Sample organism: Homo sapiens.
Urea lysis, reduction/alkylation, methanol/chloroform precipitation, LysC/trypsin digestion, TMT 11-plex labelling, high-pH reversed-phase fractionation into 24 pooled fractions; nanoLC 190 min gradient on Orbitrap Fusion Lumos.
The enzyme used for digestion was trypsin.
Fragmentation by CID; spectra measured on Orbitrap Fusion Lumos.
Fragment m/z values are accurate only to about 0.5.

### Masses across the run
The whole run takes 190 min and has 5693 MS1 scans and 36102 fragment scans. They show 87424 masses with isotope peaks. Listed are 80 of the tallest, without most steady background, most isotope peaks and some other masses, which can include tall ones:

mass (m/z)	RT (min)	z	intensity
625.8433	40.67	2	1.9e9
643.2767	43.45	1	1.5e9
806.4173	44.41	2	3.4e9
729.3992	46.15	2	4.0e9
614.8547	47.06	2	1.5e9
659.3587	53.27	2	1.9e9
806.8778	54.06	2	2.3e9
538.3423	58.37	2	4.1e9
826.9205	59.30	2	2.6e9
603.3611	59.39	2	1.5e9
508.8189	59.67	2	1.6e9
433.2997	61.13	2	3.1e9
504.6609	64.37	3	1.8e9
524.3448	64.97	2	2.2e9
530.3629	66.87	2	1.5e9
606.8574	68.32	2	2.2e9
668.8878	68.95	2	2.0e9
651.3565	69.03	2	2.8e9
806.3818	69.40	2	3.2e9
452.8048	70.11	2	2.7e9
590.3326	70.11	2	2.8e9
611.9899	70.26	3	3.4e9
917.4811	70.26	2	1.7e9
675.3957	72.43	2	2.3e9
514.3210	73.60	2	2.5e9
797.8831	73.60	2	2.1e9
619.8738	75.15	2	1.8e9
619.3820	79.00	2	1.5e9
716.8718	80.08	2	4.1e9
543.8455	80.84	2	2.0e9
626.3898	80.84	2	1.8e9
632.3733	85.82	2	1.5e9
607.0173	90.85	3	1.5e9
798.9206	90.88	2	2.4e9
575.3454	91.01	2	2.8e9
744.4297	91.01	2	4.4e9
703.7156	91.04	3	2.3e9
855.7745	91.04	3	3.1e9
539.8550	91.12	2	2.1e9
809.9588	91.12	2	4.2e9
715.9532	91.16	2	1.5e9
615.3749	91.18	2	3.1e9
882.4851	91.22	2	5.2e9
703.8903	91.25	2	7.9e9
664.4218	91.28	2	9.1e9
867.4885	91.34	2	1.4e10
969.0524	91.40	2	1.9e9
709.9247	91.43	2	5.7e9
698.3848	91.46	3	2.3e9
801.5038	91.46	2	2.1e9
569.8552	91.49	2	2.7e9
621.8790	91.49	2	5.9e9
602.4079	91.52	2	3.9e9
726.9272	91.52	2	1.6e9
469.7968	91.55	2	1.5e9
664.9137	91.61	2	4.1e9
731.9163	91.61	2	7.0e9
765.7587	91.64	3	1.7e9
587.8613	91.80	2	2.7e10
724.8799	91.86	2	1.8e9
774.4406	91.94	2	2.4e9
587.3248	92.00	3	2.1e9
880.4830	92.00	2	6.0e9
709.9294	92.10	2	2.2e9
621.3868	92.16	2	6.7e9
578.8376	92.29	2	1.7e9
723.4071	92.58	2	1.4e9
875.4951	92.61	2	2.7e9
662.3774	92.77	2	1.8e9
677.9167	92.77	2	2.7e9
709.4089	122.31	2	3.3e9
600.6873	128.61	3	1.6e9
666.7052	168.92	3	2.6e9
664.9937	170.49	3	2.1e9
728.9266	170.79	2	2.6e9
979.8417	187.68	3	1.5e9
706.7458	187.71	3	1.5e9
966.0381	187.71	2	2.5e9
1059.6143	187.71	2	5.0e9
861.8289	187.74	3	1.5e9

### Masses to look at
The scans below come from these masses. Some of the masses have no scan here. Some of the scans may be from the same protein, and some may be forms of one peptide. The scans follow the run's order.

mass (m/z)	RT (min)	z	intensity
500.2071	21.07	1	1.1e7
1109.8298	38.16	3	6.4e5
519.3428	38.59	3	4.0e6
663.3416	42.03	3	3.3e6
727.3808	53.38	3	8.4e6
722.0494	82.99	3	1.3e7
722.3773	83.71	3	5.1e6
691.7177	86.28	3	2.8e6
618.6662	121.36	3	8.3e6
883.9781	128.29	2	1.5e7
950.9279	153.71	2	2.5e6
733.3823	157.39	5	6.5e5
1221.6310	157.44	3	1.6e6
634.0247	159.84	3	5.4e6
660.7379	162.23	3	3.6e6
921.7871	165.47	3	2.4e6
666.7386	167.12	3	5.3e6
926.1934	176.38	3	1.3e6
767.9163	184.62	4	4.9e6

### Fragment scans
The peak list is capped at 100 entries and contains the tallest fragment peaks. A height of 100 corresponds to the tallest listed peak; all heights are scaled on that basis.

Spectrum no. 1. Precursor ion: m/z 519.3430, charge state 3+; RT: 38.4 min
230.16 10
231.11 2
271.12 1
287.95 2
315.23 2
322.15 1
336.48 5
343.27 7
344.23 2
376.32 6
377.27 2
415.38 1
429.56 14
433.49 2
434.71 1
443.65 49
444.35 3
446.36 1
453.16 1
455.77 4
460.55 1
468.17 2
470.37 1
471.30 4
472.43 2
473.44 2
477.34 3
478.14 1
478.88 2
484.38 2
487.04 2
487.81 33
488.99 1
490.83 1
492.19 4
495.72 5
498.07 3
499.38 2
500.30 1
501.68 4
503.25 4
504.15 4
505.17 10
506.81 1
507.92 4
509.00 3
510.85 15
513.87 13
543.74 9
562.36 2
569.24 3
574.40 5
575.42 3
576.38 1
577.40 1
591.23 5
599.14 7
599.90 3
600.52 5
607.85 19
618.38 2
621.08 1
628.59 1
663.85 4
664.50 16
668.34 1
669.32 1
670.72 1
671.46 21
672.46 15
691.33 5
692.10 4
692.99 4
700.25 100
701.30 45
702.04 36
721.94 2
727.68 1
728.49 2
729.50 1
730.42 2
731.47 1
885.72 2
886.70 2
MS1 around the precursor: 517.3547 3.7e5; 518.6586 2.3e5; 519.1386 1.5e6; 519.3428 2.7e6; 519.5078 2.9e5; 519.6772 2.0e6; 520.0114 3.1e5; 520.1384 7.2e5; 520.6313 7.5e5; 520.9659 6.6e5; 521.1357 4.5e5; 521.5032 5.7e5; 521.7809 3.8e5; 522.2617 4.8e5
Ion assignments:
mz,ion
376.32,y1 +K(+229.16)
477.34,y2 +T
574.40,y3 +P
671.46,y4 +P
336.48,y4++
543.74,y6++ +GK(+229.16)
607.85,y7++ +Q
343.27,b1 +(+229.16)-L
471.30,b2 +Q
885.72,b4 +GK(+229.16)
443.65,b4++
315.23,a1
377.27,y1 13C
Ranked matches:
* (+229.16)-LQGK(+229.16)PPTK(+229.16) | likely, 65%

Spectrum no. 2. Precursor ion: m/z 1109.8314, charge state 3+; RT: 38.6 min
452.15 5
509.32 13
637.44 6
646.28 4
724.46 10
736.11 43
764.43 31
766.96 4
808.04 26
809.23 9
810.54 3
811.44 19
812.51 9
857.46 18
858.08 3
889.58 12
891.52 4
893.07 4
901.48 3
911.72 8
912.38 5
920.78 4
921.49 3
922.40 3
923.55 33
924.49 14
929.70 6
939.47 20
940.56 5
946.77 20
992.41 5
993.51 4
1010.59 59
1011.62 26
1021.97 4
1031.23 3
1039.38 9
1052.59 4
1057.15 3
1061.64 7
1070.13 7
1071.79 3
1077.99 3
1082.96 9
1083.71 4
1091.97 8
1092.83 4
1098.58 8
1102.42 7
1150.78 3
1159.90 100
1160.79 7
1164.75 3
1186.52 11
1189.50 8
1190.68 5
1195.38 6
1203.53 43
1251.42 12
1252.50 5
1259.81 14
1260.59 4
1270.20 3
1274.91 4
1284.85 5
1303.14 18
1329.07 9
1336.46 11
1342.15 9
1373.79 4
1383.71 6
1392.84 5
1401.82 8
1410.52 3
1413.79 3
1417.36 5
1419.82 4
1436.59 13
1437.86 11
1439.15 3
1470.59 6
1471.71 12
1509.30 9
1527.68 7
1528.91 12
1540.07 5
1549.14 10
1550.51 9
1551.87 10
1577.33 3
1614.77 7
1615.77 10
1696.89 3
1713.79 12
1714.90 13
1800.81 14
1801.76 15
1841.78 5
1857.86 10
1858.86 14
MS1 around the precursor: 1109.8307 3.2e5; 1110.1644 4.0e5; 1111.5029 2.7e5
Ion assignments:
mz,ion
509.32,y5
637.44,y6 +Q
724.46,y7 +S
811.44,y8 +S
939.47,y9 +Q
1189.50,y11 +SY
736.11,y14++ +PPS
1527.68,y15 +G
764.43,y15++
1614.77,y16 +S
808.04,y16++
889.58,y17++ +Y
946.77,y18++ +N
1039.38,y20++ +GQ
1082.96,y21++ +S
1159.90,y23++ +PG
646.28,b4
923.55,b6 +YN
1436.59,b12
1713.79,b14 +NY
857.46,b14++
1800.81,b15 +S
1857.86,b16 +G
1070.13,b19++ +PPS
1549.14,b28++
1577.33,b29++ +G
921.49,y9-H2O
922.40,y9-NH3
992.41,b7-H2O
1010.59,y19++ or b7
1186.52,b21-H2O++ or b21-NH3++
812.51,y8 13C
924.49,b6 13C
940.56,y9 13C
1190.68,y11 13C
1714.90,b14 13C
1801.76,b15 13C
Ranked matches:
* (+229.16)-SQSNYNSPGSGQNYSGPPSSYQSSQGGYGR | near certain, 99%

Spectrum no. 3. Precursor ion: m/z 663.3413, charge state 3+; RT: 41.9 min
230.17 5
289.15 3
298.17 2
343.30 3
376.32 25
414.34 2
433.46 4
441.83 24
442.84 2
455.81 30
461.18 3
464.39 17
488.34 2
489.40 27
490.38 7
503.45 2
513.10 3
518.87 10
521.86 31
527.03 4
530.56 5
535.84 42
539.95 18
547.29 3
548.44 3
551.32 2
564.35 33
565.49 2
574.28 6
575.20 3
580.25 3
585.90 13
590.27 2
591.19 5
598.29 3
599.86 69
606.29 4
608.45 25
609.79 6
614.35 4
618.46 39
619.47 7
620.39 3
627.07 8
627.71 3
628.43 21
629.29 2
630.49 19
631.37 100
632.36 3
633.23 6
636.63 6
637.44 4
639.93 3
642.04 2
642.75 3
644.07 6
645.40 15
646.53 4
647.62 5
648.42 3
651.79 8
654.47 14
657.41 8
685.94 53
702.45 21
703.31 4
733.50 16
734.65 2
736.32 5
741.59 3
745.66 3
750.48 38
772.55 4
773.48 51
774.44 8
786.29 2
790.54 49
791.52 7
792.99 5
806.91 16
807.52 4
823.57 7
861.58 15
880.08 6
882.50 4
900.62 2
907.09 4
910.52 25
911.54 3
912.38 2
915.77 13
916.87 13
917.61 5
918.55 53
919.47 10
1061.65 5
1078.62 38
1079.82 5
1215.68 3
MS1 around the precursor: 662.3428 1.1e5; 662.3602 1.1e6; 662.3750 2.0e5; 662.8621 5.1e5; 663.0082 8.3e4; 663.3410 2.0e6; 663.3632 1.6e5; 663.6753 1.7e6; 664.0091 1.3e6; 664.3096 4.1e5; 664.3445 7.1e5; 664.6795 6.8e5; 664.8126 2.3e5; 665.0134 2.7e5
Ion assignments:
mz,ion
376.32,y1 +K(+229.16)
489.40,y2 +L
618.46,y3 +E
733.50,y4 +D
790.54,y5 +G
861.58,y6 +A
918.55,y7 +G
1078.62,y8 +C(+57.02)
539.95,y8++
1215.68,y9 +H
608.45,y9++
644.07,y10++ +A
823.57,y13++ +C(+57.02)AQ
343.30,b1 +(+229.16)-I
503.45,b2 +C(+57.02)
574.28,b3 +A
702.45,b4 +Q
773.48,b5 +A
910.52,b6 +H
455.81,b6++
535.84,b7++ +C(+57.02)
564.35,b8++ +G
599.86,b9++ +A
628.43,b10++ +G
685.94,b11++ +D
750.48,b12++ +E
806.91,b13++ +L
657.41,prec-H2O+++
490.38,y2 13C
619.47,y3 13C
703.31,b4 13C
734.65,y4 13C
774.44,b5 13C
791.52,y5 13C
911.54,b6 13C
919.47,y7 13C
Ranked matches:
* (+229.16)-IC(+57.02)AQAHC(+57.02)GAGDELK(+229.16) | near certain, 99%

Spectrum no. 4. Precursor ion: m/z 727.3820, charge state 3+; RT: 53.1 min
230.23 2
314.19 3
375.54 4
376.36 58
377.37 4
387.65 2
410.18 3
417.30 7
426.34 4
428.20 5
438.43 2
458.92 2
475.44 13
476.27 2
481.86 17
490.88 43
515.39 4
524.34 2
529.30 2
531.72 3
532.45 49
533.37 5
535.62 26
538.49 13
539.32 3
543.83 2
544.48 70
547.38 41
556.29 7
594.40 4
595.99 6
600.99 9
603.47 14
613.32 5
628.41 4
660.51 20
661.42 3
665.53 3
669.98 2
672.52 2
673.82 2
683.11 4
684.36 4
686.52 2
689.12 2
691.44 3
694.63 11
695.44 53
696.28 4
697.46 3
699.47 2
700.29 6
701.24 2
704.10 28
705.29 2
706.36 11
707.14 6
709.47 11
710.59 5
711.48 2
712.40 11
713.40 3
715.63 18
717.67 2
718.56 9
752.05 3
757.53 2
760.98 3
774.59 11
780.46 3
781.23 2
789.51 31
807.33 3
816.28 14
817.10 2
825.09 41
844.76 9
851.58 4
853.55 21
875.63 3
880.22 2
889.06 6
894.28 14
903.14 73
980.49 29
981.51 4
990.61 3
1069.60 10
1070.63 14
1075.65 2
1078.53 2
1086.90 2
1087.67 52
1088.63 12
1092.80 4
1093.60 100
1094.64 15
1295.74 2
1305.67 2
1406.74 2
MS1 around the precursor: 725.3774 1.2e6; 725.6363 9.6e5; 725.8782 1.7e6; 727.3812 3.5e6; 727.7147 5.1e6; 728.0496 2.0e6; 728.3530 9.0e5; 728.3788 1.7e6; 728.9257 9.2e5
Ion assignments:
mz,ion
376.36,y1 +K(+229.16)
475.44,y2 +V
532.45,y3 +G
603.47,y4 +A
660.51,y5 +G
774.59,y6 +N
875.63,y7 +T
438.43,y7++
990.61,y8 +D
1087.67,y9 +P
544.48,y9++
600.99,y10++ +L
665.53,y11++ +E
851.58,b6
980.49,b7 +E
490.88,b7++
1093.60,b8 +L
547.38,b8++
595.99,b9++ +P
1305.67,b10 +D
1406.74,b11 +T
704.10,b11++
760.98,b12++ +N
825.09,b14++ +GA
853.55,b15++ +G
903.14,b16++ +V
515.39,y3-NH3
1070.63,y9-NH3
686.52,b5-H2O
1075.65,b8-H2O
538.49,b8-H2O++
894.28,b16-H2O++
789.51,y13++ or b13++
377.37,y1 13C
476.27,y2 13C
533.37,y3 13C
661.42,y5 13C
981.51,b7 13C
1088.63,y9 13C
1094.64,b8 13C
Ranked matches:
* (+229.16)-ASTNTM(+15.99)ELPDTNGAGVK(+229.16) | near certain, 99%

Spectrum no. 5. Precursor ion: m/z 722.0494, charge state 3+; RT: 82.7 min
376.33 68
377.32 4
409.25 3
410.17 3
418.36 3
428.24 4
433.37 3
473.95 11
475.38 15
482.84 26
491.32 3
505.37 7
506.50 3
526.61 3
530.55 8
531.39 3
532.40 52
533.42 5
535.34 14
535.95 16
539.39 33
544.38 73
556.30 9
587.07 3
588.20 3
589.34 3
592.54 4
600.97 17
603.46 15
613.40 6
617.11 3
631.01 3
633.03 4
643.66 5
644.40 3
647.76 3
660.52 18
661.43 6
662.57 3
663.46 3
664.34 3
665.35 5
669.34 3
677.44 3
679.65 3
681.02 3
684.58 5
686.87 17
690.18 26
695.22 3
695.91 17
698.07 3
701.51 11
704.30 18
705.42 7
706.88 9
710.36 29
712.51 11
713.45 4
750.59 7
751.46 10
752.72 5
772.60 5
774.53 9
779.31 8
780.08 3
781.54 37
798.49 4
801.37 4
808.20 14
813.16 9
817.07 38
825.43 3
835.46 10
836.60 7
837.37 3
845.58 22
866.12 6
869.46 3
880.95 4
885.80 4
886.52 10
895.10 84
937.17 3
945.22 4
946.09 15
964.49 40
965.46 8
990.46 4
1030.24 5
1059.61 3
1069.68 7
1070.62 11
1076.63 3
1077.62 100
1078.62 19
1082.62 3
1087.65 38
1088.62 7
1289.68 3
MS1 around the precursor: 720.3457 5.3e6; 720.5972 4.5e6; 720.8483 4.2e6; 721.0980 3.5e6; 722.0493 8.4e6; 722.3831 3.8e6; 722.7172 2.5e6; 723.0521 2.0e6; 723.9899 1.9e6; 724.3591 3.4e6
Relative to scan 4, this peptide measures about 16.00 Da lighter. Shared peaks include that scan's y2, y3, y4, y5, y6, y9, y9++ and y10++. Moved by the same mass, divided by the ion's charge: that scan's b6 to 835.46, b7 to 964.49, b7++ to 482.84, b8 to 1077.62, b8++ to 539.39.
Ion assignments:
mz,ion
376.33,y1 +K(+229.16)
475.38,y2 +V
532.40,y3 +G
603.46,y4 +A
660.52,y5 +G
774.53,y6 +N
1087.65,y9 +PDT
544.38,y9++
600.97,y10++ +L
704.30,b5
835.46,b6 +M
964.49,b7 +E
482.84,b7++
1077.62,b8 +L
539.39,b8++
1289.68,b10 +PD
695.91,b11++ +T
817.07,b14++ +NGA
845.58,b15++ +G
895.10,b16++ +V
1070.62,y9-NH3
535.34,y9-H2O++
1059.61,b8-H2O
530.55,b8-H2O++
686.87,b11-H2O++
808.20,b14-H2O++
781.54,b13++ or y13++
377.32,y1 13C
533.42,y3 13C
661.43,y5 13C
705.42,b5 13C
836.60,b6 13C
965.46,b7 13C
1078.62,b8 13C
1088.62,y9 13C
Ranked matches:
* (+229.16)-ASTNTMELPDTNGAGVK(+229.16) | near certain, 99%

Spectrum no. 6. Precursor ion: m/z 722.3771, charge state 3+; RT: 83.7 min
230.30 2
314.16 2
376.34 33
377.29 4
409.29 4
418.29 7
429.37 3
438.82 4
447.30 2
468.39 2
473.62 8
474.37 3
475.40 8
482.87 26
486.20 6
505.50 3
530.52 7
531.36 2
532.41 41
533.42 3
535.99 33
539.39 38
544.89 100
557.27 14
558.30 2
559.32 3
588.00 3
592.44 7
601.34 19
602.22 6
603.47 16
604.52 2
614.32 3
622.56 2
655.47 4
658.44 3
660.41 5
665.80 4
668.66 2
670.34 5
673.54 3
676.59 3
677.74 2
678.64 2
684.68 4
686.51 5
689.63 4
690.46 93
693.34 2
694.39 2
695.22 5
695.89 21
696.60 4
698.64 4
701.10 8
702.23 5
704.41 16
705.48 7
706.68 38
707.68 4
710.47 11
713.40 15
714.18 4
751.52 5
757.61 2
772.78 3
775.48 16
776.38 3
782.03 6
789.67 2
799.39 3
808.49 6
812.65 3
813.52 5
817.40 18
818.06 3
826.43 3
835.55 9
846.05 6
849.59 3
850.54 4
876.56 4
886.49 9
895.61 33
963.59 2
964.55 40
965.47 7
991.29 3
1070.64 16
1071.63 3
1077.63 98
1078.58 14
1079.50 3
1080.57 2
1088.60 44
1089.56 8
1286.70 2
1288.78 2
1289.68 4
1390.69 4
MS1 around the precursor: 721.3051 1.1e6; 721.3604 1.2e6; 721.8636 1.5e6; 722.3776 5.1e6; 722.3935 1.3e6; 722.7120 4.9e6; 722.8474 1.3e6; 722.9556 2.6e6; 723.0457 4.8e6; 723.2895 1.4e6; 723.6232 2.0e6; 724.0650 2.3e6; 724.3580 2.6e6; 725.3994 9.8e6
Against scan 5, the neutral mass is about 0.98 Da heavier. Shared peaks include scan 5's b10, b11++, y1, y2, y3, y4, y5 and y10++.
Ion assignments:
mz,ion
376.34,y1 +K(+229.16)
475.40,y2 +V
532.41,y3 +G
603.47,y4 +A
660.41,y5 +G
775.48,y6 +N(+0.98)
876.56,y7 +T
1088.60,y9 +PD
544.89,y9++
601.34,y10++ +L
704.41,b5
835.55,b6 +M
964.55,b7 +E
482.87,b7++
1077.63,b8 +L
539.39,b8++
1289.68,b10 +PD
1390.69,b11 +T
695.89,b11++
895.61,b16++
1070.64,y9-H2O
535.99,y9-H2O++
886.49,b16-H2O++
817.40,b14++ or b6-H2O
377.29,y1 13C
533.42,y3 13C
604.52,y4 13C
705.48,b5 13C
776.38,y6 13C
965.47,b7 13C
1078.58,b8 13C
1089.56,y9 13C
Ranked matches:
* (+229.16)-ASTNTMELPDTN(+0.98)GAGVK(+229.16) | near certain, 99%

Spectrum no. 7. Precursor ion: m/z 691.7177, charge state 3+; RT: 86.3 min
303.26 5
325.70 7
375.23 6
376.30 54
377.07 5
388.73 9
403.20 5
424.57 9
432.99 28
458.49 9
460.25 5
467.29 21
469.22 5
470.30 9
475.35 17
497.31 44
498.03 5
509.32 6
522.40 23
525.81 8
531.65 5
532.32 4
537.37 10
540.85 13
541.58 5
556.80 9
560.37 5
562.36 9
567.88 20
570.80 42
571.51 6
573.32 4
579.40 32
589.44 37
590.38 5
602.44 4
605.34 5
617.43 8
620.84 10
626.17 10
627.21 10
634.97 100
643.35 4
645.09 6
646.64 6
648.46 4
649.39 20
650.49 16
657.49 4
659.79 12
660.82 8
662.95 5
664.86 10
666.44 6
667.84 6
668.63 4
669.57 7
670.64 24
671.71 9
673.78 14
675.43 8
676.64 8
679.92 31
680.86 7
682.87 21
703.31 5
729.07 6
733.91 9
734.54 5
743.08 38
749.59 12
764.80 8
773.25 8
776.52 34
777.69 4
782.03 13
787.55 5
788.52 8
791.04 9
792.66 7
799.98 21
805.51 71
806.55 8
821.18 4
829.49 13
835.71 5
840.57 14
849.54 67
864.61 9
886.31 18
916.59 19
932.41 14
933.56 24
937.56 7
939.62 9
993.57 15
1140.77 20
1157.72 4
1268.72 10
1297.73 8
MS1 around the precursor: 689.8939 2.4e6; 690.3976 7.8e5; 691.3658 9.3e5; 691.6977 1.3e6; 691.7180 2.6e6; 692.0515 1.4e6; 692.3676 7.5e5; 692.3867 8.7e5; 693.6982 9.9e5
Ion assignments:
mz,ion
376.30,y1 +K(+229.16)
475.35,y2 +V
589.44,y3 +N
805.51,y5 +N(+0.98)T
933.56,y6 +Q
467.29,y6++
540.85,y7++ +F
605.34,y8++ +E
662.95,y9++ +D
537.37,b3 +(+229.16)-GHI
749.59,b5 +IV
864.61,b6 +D
432.99,b6++
993.57,b7 +E
497.31,b7++
1140.77,b8 +F
570.80,b8++
1268.72,b9 +Q
634.97,b9++
743.08,b11++ +N(+0.98)T
799.98,b12++ +N
849.54,b13++ +V
787.55,y5-H2O
788.52,y5-NH3
733.91,b11-H2O++
791.04,b12-H2O++
840.57,b13-H2O++
509.32,a3
590.38,y3 13C
806.55,y5 13C
Ranked matches:
* (+229.16)-GHIIVDEFQN(+0.98)TNVK(+229.16) | toss-up, 50%
* (+229.16)-GHIIVDEFQNTN(+0.98)VK(+229.16) | toss-up, 45%
Localization is not certain.

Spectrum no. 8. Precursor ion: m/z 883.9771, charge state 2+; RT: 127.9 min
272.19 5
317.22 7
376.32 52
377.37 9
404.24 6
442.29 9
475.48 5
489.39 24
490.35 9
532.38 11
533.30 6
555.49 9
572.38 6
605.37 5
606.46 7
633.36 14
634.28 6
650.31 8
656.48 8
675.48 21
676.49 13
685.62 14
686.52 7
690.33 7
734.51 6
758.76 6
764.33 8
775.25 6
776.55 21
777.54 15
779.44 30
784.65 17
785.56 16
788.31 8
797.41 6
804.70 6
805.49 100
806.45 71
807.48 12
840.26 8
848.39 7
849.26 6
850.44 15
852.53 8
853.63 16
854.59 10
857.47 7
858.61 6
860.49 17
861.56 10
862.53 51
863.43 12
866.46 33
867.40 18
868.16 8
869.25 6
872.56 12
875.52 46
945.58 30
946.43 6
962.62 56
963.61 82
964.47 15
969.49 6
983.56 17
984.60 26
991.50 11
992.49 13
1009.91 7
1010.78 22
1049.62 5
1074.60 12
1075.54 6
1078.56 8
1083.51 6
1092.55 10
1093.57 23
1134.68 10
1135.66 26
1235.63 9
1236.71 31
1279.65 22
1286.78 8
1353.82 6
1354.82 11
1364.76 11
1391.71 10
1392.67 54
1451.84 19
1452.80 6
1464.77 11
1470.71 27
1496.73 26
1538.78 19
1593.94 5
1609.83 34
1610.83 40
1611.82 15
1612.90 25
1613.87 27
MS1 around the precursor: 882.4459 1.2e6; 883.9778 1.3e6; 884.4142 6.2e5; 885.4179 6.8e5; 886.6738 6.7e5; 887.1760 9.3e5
Ion assignments:
mz,ion
489.39,y2 +LK(+229.16)
675.48,y3 +W
776.55,y4 +T
962.62,y5 +W
1134.68,y7 +GD
1235.63,y8 +T
317.22,b1 +(+229.16)-S
404.24,b2 +S
532.38,b3 +Q
633.36,b4 +T
690.33,b5 +G
805.49,b6 +D
991.50,b7 +W
1092.55,b8 +T
1391.71,b10 +WL
945.58,y5-NH3
788.31,b6-NH3
1074.60,b8-H2O
605.37,a4
376.32,y1 or a2
490.35,y2 13C
634.28,b4 13C
946.43,y5-NH3 13C
Ranked matches:
* (+229.16)-SSQTGDWTWLK(+229.16) | near certain, 99%

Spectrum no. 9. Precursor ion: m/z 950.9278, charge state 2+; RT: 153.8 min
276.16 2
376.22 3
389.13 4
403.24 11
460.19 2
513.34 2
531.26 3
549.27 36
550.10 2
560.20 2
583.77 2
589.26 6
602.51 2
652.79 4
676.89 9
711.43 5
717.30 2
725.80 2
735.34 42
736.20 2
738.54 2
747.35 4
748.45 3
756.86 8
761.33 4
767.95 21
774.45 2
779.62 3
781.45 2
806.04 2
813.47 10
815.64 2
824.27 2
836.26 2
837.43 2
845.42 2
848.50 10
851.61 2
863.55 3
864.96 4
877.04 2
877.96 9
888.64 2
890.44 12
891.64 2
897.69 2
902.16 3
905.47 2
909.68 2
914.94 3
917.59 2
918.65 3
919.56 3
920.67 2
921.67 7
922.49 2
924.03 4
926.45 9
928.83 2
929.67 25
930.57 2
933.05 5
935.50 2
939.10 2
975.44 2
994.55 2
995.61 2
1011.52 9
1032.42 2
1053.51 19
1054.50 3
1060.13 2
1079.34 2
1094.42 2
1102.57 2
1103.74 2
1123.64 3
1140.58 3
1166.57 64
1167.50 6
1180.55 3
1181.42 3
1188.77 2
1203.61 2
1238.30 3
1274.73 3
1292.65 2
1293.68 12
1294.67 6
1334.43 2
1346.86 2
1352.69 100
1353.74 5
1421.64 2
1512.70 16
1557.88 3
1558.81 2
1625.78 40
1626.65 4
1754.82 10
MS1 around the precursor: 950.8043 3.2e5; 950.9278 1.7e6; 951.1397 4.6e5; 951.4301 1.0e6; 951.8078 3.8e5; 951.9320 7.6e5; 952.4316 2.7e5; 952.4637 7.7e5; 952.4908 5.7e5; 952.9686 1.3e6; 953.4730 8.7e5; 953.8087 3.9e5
Ion assignments:
mz,ion
276.16,y2 +EQ
389.13,y3 +I
549.27,y4 +C(+57.02)
735.34,y5 +W
848.50,y6 +L
1011.52,y7 +Y
1140.58,y8 +E
761.33,b5
890.44,b6 +E
1053.51,b7 +Y
1166.57,b8 +L
1352.69,b9 +W
1512.70,b10 +C(+57.02)
1625.78,b11 +I
1754.82,b12 +E
531.26,y4-H2O
550.10,y4 13C
736.20,y5 13C
1054.50,b7 13C
1167.50,b8 13C
1353.74,b9 13C
1626.65,b11 13C
Ranked matches:
* (+229.16)-GETDEEYLWC(+57.02)IEQ | near certain, 99%

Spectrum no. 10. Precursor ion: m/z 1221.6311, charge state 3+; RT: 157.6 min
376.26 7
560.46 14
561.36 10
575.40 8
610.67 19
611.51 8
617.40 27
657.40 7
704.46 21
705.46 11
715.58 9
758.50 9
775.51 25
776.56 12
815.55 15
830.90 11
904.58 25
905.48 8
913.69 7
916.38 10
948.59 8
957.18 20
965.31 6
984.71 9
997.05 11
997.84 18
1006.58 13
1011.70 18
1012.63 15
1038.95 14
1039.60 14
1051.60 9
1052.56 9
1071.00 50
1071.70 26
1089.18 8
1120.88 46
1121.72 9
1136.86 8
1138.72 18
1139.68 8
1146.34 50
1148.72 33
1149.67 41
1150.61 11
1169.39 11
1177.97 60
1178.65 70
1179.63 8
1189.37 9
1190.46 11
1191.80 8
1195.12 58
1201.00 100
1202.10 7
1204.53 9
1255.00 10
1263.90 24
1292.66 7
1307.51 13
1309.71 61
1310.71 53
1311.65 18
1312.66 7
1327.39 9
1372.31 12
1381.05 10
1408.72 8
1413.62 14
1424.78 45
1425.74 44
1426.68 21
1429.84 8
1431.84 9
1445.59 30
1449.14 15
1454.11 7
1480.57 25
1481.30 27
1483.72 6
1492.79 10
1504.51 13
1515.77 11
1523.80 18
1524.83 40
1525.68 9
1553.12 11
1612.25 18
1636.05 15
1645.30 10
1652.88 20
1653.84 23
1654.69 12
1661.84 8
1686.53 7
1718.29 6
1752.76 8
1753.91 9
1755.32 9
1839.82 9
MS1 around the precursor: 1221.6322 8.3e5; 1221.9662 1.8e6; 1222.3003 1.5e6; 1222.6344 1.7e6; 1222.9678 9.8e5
Ion assignments:
mz,ion
376.26,y1 +K(+229.16)
560.46,y3 +PS
617.40,y4 +G
704.46,y5 +S
775.51,y6 +A
904.58,y7 +E
1051.60,y8 +F
1138.72,y9 +S
1309.71,y11 +GN
1424.78,y12 +D
1523.80,y13 +V
1652.88,y14 +E
657.40,b4
758.50,b5 +T
815.55,b6 +G
1011.70,b8 +PV
1148.72,b9 +H
610.67,b10++ +A
1429.84,b12 +PI
715.58,b12++
1071.00,b18++
1177.97,b20++ +VD
1480.57,b26++
1292.66,y11-NH3
1191.80,a10
997.05,b17-H2O++ or y27-H2O+++
705.46,y5 13C
776.56,y6 13C
905.48,y7 13C
1139.68,y9 13C
1310.71,y11 13C
1425.74,y12 13C
1653.84,y14 13C
Ranked matches:
* (+229.16)-LVSQTGPVHAPIFTM(+15.99)SVEVDGNSFEASGPSK(+229.16) | near certain, 99%

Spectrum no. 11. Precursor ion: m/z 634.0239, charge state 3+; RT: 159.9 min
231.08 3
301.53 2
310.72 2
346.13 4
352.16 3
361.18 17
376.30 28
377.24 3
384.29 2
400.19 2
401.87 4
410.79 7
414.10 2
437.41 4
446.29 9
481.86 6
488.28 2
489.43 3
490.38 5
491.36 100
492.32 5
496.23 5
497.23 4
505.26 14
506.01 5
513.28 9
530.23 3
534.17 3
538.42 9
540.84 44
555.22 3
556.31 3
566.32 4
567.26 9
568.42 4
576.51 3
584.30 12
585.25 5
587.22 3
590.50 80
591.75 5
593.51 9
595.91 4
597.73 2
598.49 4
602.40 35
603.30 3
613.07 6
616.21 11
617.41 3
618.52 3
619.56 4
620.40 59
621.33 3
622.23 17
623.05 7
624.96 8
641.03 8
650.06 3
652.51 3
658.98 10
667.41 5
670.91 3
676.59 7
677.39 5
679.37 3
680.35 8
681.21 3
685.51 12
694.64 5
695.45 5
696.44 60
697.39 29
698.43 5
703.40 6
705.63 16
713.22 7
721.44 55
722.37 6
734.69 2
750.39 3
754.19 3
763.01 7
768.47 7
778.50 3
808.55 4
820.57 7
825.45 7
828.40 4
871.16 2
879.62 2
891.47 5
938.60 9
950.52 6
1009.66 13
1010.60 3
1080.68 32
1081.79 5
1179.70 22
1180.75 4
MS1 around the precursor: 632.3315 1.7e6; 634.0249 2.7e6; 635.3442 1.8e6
Ion assignments:
mz,ion
376.30,y1 +K(+229.16)
491.36,y2 +D
620.40,y3 +E
721.44,y4 +T
361.18,y4++
820.57,y5 +V
891.47,y6 +A
446.29,y6++
538.42,y8++ +LA
602.40,y9++ +Q
658.98,y10++ +I
400.19,b4
513.28,b5 +L
584.30,b6 +A
825.45,b8 +IQ
938.60,b9 +L
1009.66,b10 +A
505.26,b10++
1080.68,b11 +A
540.84,b11++
1179.70,b12 +V
590.50,b12++
641.03,b13++ +T
705.63,b14++ +E
703.40,y4-H2O
593.51,y9-H2O++
685.51,y11-H2O++
566.32,b6-H2O
567.26,b6-NH3
679.37,b7-H2O
696.44,b14-H2O++
377.24,y1 13C
492.32,y2 13C
568.42,b6-NH3 13C
585.25,b6 13C
621.33,y3 13C
722.37,y4 13C
1010.60,b10 13C
1081.79,b11 13C
1180.75,b12 13C
Ranked matches:
* VADNLAIQLAAVTEDK(+229.16) | near certain, 99%

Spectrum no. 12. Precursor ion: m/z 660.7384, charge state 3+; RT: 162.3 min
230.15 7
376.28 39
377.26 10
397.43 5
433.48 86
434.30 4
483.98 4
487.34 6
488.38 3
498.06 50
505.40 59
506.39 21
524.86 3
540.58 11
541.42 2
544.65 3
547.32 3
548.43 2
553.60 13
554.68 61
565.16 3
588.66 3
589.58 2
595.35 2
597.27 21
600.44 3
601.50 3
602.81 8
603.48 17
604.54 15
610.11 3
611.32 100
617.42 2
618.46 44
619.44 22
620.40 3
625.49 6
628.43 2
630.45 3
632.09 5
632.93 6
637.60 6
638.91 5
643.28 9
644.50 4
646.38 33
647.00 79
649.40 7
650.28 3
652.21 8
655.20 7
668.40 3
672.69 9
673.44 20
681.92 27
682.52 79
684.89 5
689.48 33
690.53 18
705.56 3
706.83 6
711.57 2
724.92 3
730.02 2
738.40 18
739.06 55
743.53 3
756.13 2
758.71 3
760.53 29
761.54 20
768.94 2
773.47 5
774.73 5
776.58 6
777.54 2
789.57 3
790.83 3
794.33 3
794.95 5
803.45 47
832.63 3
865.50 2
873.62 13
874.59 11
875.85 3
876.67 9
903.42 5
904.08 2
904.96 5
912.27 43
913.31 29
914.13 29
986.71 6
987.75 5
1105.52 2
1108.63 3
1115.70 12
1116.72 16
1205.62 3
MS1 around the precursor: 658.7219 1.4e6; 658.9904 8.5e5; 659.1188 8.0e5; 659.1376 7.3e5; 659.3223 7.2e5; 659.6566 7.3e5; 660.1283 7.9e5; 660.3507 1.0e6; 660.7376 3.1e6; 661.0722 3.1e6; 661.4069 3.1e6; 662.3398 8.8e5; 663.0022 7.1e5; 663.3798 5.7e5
Ion assignments:
mz,ion
376.28,y1 +K(+229.16)
505.40,y2 +E
618.46,y3 +L
689.48,y4 +A
760.53,y5 +A
873.62,y6 +L
986.71,y7 +I
1115.70,y8 +E
865.50,b3 +(+229.16)-YK(+229.16)D
433.48,b3++
498.06,b4++ +E
554.68,b5++ +I
611.32,b6++ +L
646.38,b7++ +A
681.92,b8++ +A
738.40,b9++ +L
803.45,b10++ +E
487.34,y2-H2O
600.44,y3-H2O
377.26,y1 13C
506.39,y2 13C
619.44,y3 13C
690.53,y4 13C
Ranked matches:
* (+229.16)-YK(+229.16)DEILAALEK(+229.16) | near certain, 99%

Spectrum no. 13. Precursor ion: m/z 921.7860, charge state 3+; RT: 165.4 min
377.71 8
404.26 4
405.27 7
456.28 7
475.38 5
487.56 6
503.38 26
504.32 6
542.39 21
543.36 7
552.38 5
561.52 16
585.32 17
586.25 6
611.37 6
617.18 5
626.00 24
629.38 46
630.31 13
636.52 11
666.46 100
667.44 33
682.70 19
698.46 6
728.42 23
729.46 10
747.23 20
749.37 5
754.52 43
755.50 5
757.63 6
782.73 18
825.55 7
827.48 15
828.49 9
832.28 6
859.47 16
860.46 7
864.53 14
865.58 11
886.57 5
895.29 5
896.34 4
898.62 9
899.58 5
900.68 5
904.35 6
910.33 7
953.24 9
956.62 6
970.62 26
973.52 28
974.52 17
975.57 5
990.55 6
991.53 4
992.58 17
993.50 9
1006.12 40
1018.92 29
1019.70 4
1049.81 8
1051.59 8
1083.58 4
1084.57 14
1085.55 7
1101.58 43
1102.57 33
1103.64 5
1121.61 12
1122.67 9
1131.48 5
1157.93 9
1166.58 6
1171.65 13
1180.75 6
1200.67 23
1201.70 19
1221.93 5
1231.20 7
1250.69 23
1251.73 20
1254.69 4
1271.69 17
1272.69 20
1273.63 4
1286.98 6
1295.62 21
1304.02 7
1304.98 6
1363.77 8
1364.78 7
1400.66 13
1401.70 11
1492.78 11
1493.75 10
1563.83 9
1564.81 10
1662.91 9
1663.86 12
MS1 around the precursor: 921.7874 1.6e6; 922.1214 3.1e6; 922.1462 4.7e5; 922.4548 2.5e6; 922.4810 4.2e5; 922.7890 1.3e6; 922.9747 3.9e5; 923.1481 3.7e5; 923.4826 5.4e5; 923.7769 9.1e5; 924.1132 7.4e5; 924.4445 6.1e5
Ion assignments:
mz,ion
405.27,y3 +TER
542.39,y4 +H
629.38,y5 +S
728.42,y6 +V
859.47,y7 +M
973.52,y8 +N
1101.58,y9 +Q
1200.67,y10 +V
1271.69,y11 +A
636.52,y11++
1400.66,y12 +E
757.63,y13++ +L
886.57,y15++ +EE
1049.81,y18++ +PTQ
754.52,y19+++ +Y
404.26,b2 +(+229.16)-SS
503.38,b3 +V
666.46,b4 +Y
864.53,b6 +PT
992.58,b7 +Q
1121.61,b8 +E
561.52,b8++
1250.69,b9 +E
626.00,b9++
1363.77,b10 +L
1492.78,b11 +E
747.23,b11++
1563.83,b12 +A
782.73,b12++
1662.91,b13 +V
953.24,b15++ +QN
1018.92,b16++ +M
1295.62,b21++
611.37,y5-H2O
1083.58,y9-H2O
1084.57,y9-NH3
1254.69,y11-NH3
475.38,a3
504.32,b3 13C
543.36,y4 13C
630.31,y5 13C
667.44,b4 13C
729.46,y6 13C
860.46,y7 13C
974.52,y8 13C
993.50,b7 13C
1085.55,y9-NH3 13C
1102.57,y9 13C
1122.67,b8 13C
1201.70,y10 13C
1251.73,b9 13C
1364.78,b10 13C
1401.70,y12 13C
1493.75,b11 13C
1564.81,b12 13C
Ranked matches:
* (+229.16)-SSVYPTQEELEAVQNMVSHTER | near certain, 99%

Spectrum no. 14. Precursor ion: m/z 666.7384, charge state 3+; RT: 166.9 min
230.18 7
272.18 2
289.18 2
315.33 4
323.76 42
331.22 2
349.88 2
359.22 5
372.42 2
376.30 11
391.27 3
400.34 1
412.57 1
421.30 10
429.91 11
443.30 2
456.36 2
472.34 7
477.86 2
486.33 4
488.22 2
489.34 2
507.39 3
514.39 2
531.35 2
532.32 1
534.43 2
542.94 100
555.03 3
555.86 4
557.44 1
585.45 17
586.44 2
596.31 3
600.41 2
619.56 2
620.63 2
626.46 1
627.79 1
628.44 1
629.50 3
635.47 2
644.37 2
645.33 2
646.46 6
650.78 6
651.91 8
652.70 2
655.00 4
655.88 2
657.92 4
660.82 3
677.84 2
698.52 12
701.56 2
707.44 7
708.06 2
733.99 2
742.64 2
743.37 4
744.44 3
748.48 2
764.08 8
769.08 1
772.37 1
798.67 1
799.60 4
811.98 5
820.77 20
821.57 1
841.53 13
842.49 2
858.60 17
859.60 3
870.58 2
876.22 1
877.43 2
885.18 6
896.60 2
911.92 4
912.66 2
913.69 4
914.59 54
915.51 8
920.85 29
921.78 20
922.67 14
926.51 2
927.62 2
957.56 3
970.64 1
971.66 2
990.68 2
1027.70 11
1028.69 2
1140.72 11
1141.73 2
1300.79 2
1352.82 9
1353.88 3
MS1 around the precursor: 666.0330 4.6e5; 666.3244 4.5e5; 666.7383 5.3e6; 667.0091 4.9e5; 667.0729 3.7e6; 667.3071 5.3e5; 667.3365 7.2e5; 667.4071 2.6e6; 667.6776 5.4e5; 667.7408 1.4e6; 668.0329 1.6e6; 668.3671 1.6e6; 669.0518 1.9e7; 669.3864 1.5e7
Ion assignments:
mz,ion
376.30,y1 +K(+229.16)
646.46,y3 +NR
323.76,y3++
858.60,y5 +PD
429.91,y5++
971.66,y6 +L
486.33,y6++
542.94,y7++ +L
600.41,y8++ +D
1300.79,y9 +T
707.44,y10++ +I
764.08,y11++ +L
820.77,y12++ +L
359.22,b1 +(+229.16)-E
472.34,b2 +L
585.45,b3 +L
698.52,b4 +I
799.60,b5 +T
914.59,b6 +D
1027.70,b7 +L
1140.72,b8 +L
619.56,b9++ +P
1352.82,b10 +D
629.50,y3-NH3
841.53,y5-NH3
331.22,a1
586.44,b3 13C
842.49,y5-NH3 13C
859.60,y5 13C
915.51,b6 13C
1028.69,b7 13C
1141.73,b8 13C
1353.88,b10 13C
Ranked matches:
* (+229.16)-ELLITDLLPDNRK(+229.16) | near certain, 99%

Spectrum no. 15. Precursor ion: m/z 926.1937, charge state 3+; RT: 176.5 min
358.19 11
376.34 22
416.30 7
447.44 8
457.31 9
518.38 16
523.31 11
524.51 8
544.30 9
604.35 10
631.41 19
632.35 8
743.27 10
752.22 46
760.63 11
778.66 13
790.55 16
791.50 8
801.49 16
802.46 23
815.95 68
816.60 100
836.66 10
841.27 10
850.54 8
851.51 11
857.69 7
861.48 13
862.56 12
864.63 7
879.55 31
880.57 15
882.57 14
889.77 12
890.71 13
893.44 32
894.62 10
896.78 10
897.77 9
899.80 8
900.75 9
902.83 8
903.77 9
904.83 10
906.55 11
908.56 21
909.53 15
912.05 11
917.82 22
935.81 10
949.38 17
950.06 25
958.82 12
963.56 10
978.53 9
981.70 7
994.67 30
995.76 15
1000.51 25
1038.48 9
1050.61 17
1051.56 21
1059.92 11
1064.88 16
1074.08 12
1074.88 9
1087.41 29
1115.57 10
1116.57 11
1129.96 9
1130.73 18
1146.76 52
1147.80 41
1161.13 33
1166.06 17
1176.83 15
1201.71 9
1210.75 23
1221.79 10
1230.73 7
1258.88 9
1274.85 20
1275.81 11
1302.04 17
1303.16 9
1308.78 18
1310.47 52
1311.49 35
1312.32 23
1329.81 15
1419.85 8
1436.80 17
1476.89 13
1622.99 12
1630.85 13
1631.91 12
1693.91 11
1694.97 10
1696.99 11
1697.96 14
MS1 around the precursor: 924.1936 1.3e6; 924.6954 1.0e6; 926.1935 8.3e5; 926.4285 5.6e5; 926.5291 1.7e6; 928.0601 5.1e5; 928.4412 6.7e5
Ion assignments:
mz,ion
416.30,y3 +QIR
1146.76,y7
958.82,y12++
1074.08,y14++ +ET
1161.13,y16++ +SS
457.31,b2 +(+229.16)-LN
544.30,b3 +S
631.41,b4 +S
861.48,b6 +ET
1630.85,b11
815.95,b11++
1116.57,b14++ +EK(+229.16)D
1302.04,b17++ +EQI
632.35,b4 13C
1147.80,y7 13C
1631.91,b11 13C
Ranked matches:
* (+229.16)-LNSSETADLLK(+229.16)EK(+229.16)DEQIR | likely, 80%

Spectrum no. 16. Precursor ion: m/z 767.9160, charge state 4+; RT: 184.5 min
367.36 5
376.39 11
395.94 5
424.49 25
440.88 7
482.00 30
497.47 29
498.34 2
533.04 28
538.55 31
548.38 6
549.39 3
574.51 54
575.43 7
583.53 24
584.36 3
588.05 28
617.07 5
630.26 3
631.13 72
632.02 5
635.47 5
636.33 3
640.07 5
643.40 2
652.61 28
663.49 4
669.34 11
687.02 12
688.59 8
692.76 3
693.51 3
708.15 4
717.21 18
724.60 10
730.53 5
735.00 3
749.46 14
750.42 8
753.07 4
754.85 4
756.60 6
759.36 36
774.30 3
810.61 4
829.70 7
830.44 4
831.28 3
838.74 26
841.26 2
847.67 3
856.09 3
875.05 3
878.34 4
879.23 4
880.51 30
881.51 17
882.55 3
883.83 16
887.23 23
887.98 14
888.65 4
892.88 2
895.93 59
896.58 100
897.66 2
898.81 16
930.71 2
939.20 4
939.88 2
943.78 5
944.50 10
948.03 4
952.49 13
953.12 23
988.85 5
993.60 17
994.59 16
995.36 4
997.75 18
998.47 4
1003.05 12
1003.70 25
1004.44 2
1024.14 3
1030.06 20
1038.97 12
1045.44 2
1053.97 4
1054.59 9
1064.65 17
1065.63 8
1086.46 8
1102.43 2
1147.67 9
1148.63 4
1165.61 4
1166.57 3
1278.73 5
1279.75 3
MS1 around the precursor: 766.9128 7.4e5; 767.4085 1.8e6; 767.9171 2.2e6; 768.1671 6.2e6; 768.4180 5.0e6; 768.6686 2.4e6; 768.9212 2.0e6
Ion assignments:
mz,ion
376.39,y1 +K(+229.16)
847.67,y4 +GGK(+229.16)
424.49,y4++
482.00,y5++ +D
538.55,y6++ +I
588.05,y7++ +V
652.61,y8++ +E
717.21,y9++ +E
838.74,y11++ +EN
895.93,y12++ +D
952.49,y13++ +L
1003.05,y14++ +T
669.34,y14+++
1038.97,y15++ +A
749.46,b4
880.51,b5 +M
993.60,b6 +L
1064.65,b7 +A
533.04,b7++
1165.61,b8 +T
1278.73,b9 +L
883.83,b13++
997.75,b15++ +EV
887.23,y12-H2O++
1147.67,b8-H2O
750.42,b4 13C
881.51,b5 13C
1065.63,b7 13C
1166.57,b8 13C
1279.75,b9 13C
Ranked matches:
* (+229.16)-QDYLMLATLDENEEVIDGGK(+229.16)K(+229.16) | near certain, 99%

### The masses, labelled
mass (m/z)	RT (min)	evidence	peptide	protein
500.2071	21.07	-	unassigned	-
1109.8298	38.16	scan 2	(+229.16)-SQSNYNSPGSGQNYSGPPSSYQSSQGGYGR	ILF3
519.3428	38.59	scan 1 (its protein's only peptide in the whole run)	(+229.16)-LQGK(+229.16)PPTK(+229.16) (uncertain)	MBTD1 (or a close relative), if the peptide is right (rests on one peptide)
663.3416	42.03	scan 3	(+229.16)-IC(+57.02)AQAHC(+57.02)GAGDELK(+229.16)	EDRF1
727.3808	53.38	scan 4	(+229.16)-ASTNTM(+15.99)ELPDTNGAGVK(+229.16)	LUZP1
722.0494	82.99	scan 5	(+229.16)-ASTNTMELPDTNGAGVK(+229.16)	LUZP1
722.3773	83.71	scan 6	(+229.16)-ASTNTMELPDTN(+0.98)GAGVK(+229.16)	LUZP1
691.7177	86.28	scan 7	(+229.16)-GHIIVDEFQN(+0.98)TNVK(+229.16) (site uncertain)	GSR
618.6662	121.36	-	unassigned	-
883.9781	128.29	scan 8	(+229.16)-SSQTGDWTWLK(+229.16)	EDRF1
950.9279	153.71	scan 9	(+229.16)-GETDEEYLWC(+57.02)IEQ	AHCY
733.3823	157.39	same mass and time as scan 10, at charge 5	(+229.16)-LVSQTGPVHAPIFTM(+15.99)SVEVDGNSFEASGPSK(+229.16)	ILF3
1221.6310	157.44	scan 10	(+229.16)-LVSQTGPVHAPIFTM(+15.99)SVEVDGNSFEASGPSK(+229.16)	ILF3
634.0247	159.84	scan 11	VADNLAIQLAAVTEDK(+229.16)	ILF3
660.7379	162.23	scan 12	(+229.16)-YK(+229.16)DEILAALEK(+229.16)	PLXNA1
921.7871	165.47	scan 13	(+229.16)-SSVYPTQEELEAVQNMVSHTER	ILF3
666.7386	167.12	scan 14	(+229.16)-ELLITDLLPDNRK(+229.16)	CEBPZ
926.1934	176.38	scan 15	(+229.16)-LNSSETADLLK(+229.16)EK(+229.16)DEQIR (uncertain)	TMF1, if the peptide is right
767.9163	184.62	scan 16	(+229.16)-QDYLMLATLDENEEVIDGGK(+229.16)K(+229.16)	CEBPZ

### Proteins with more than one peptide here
- Scans 2, 10, 11 and 13: 4 peptides of Interleukin enhancer-binding factor 3 (ILF3, Q12906). These scans cover residues 19-40, 128-143, 420-450 and 854-883 of its 894 residues.
- Scans 3 and 8: 2 peptides of Erythroid differentiation-related factor 1 (EDRF1, Q3B7T1). These scans cover residues 168-178 and 912-925 of its 1238 residues.
- Scans 14 and 16: 2 peptides of CCAAT/enhancer-binding protein zeta (CEBPZ, Q03701). These scans cover residues 53-73 and 291-303 of its 1054 residues.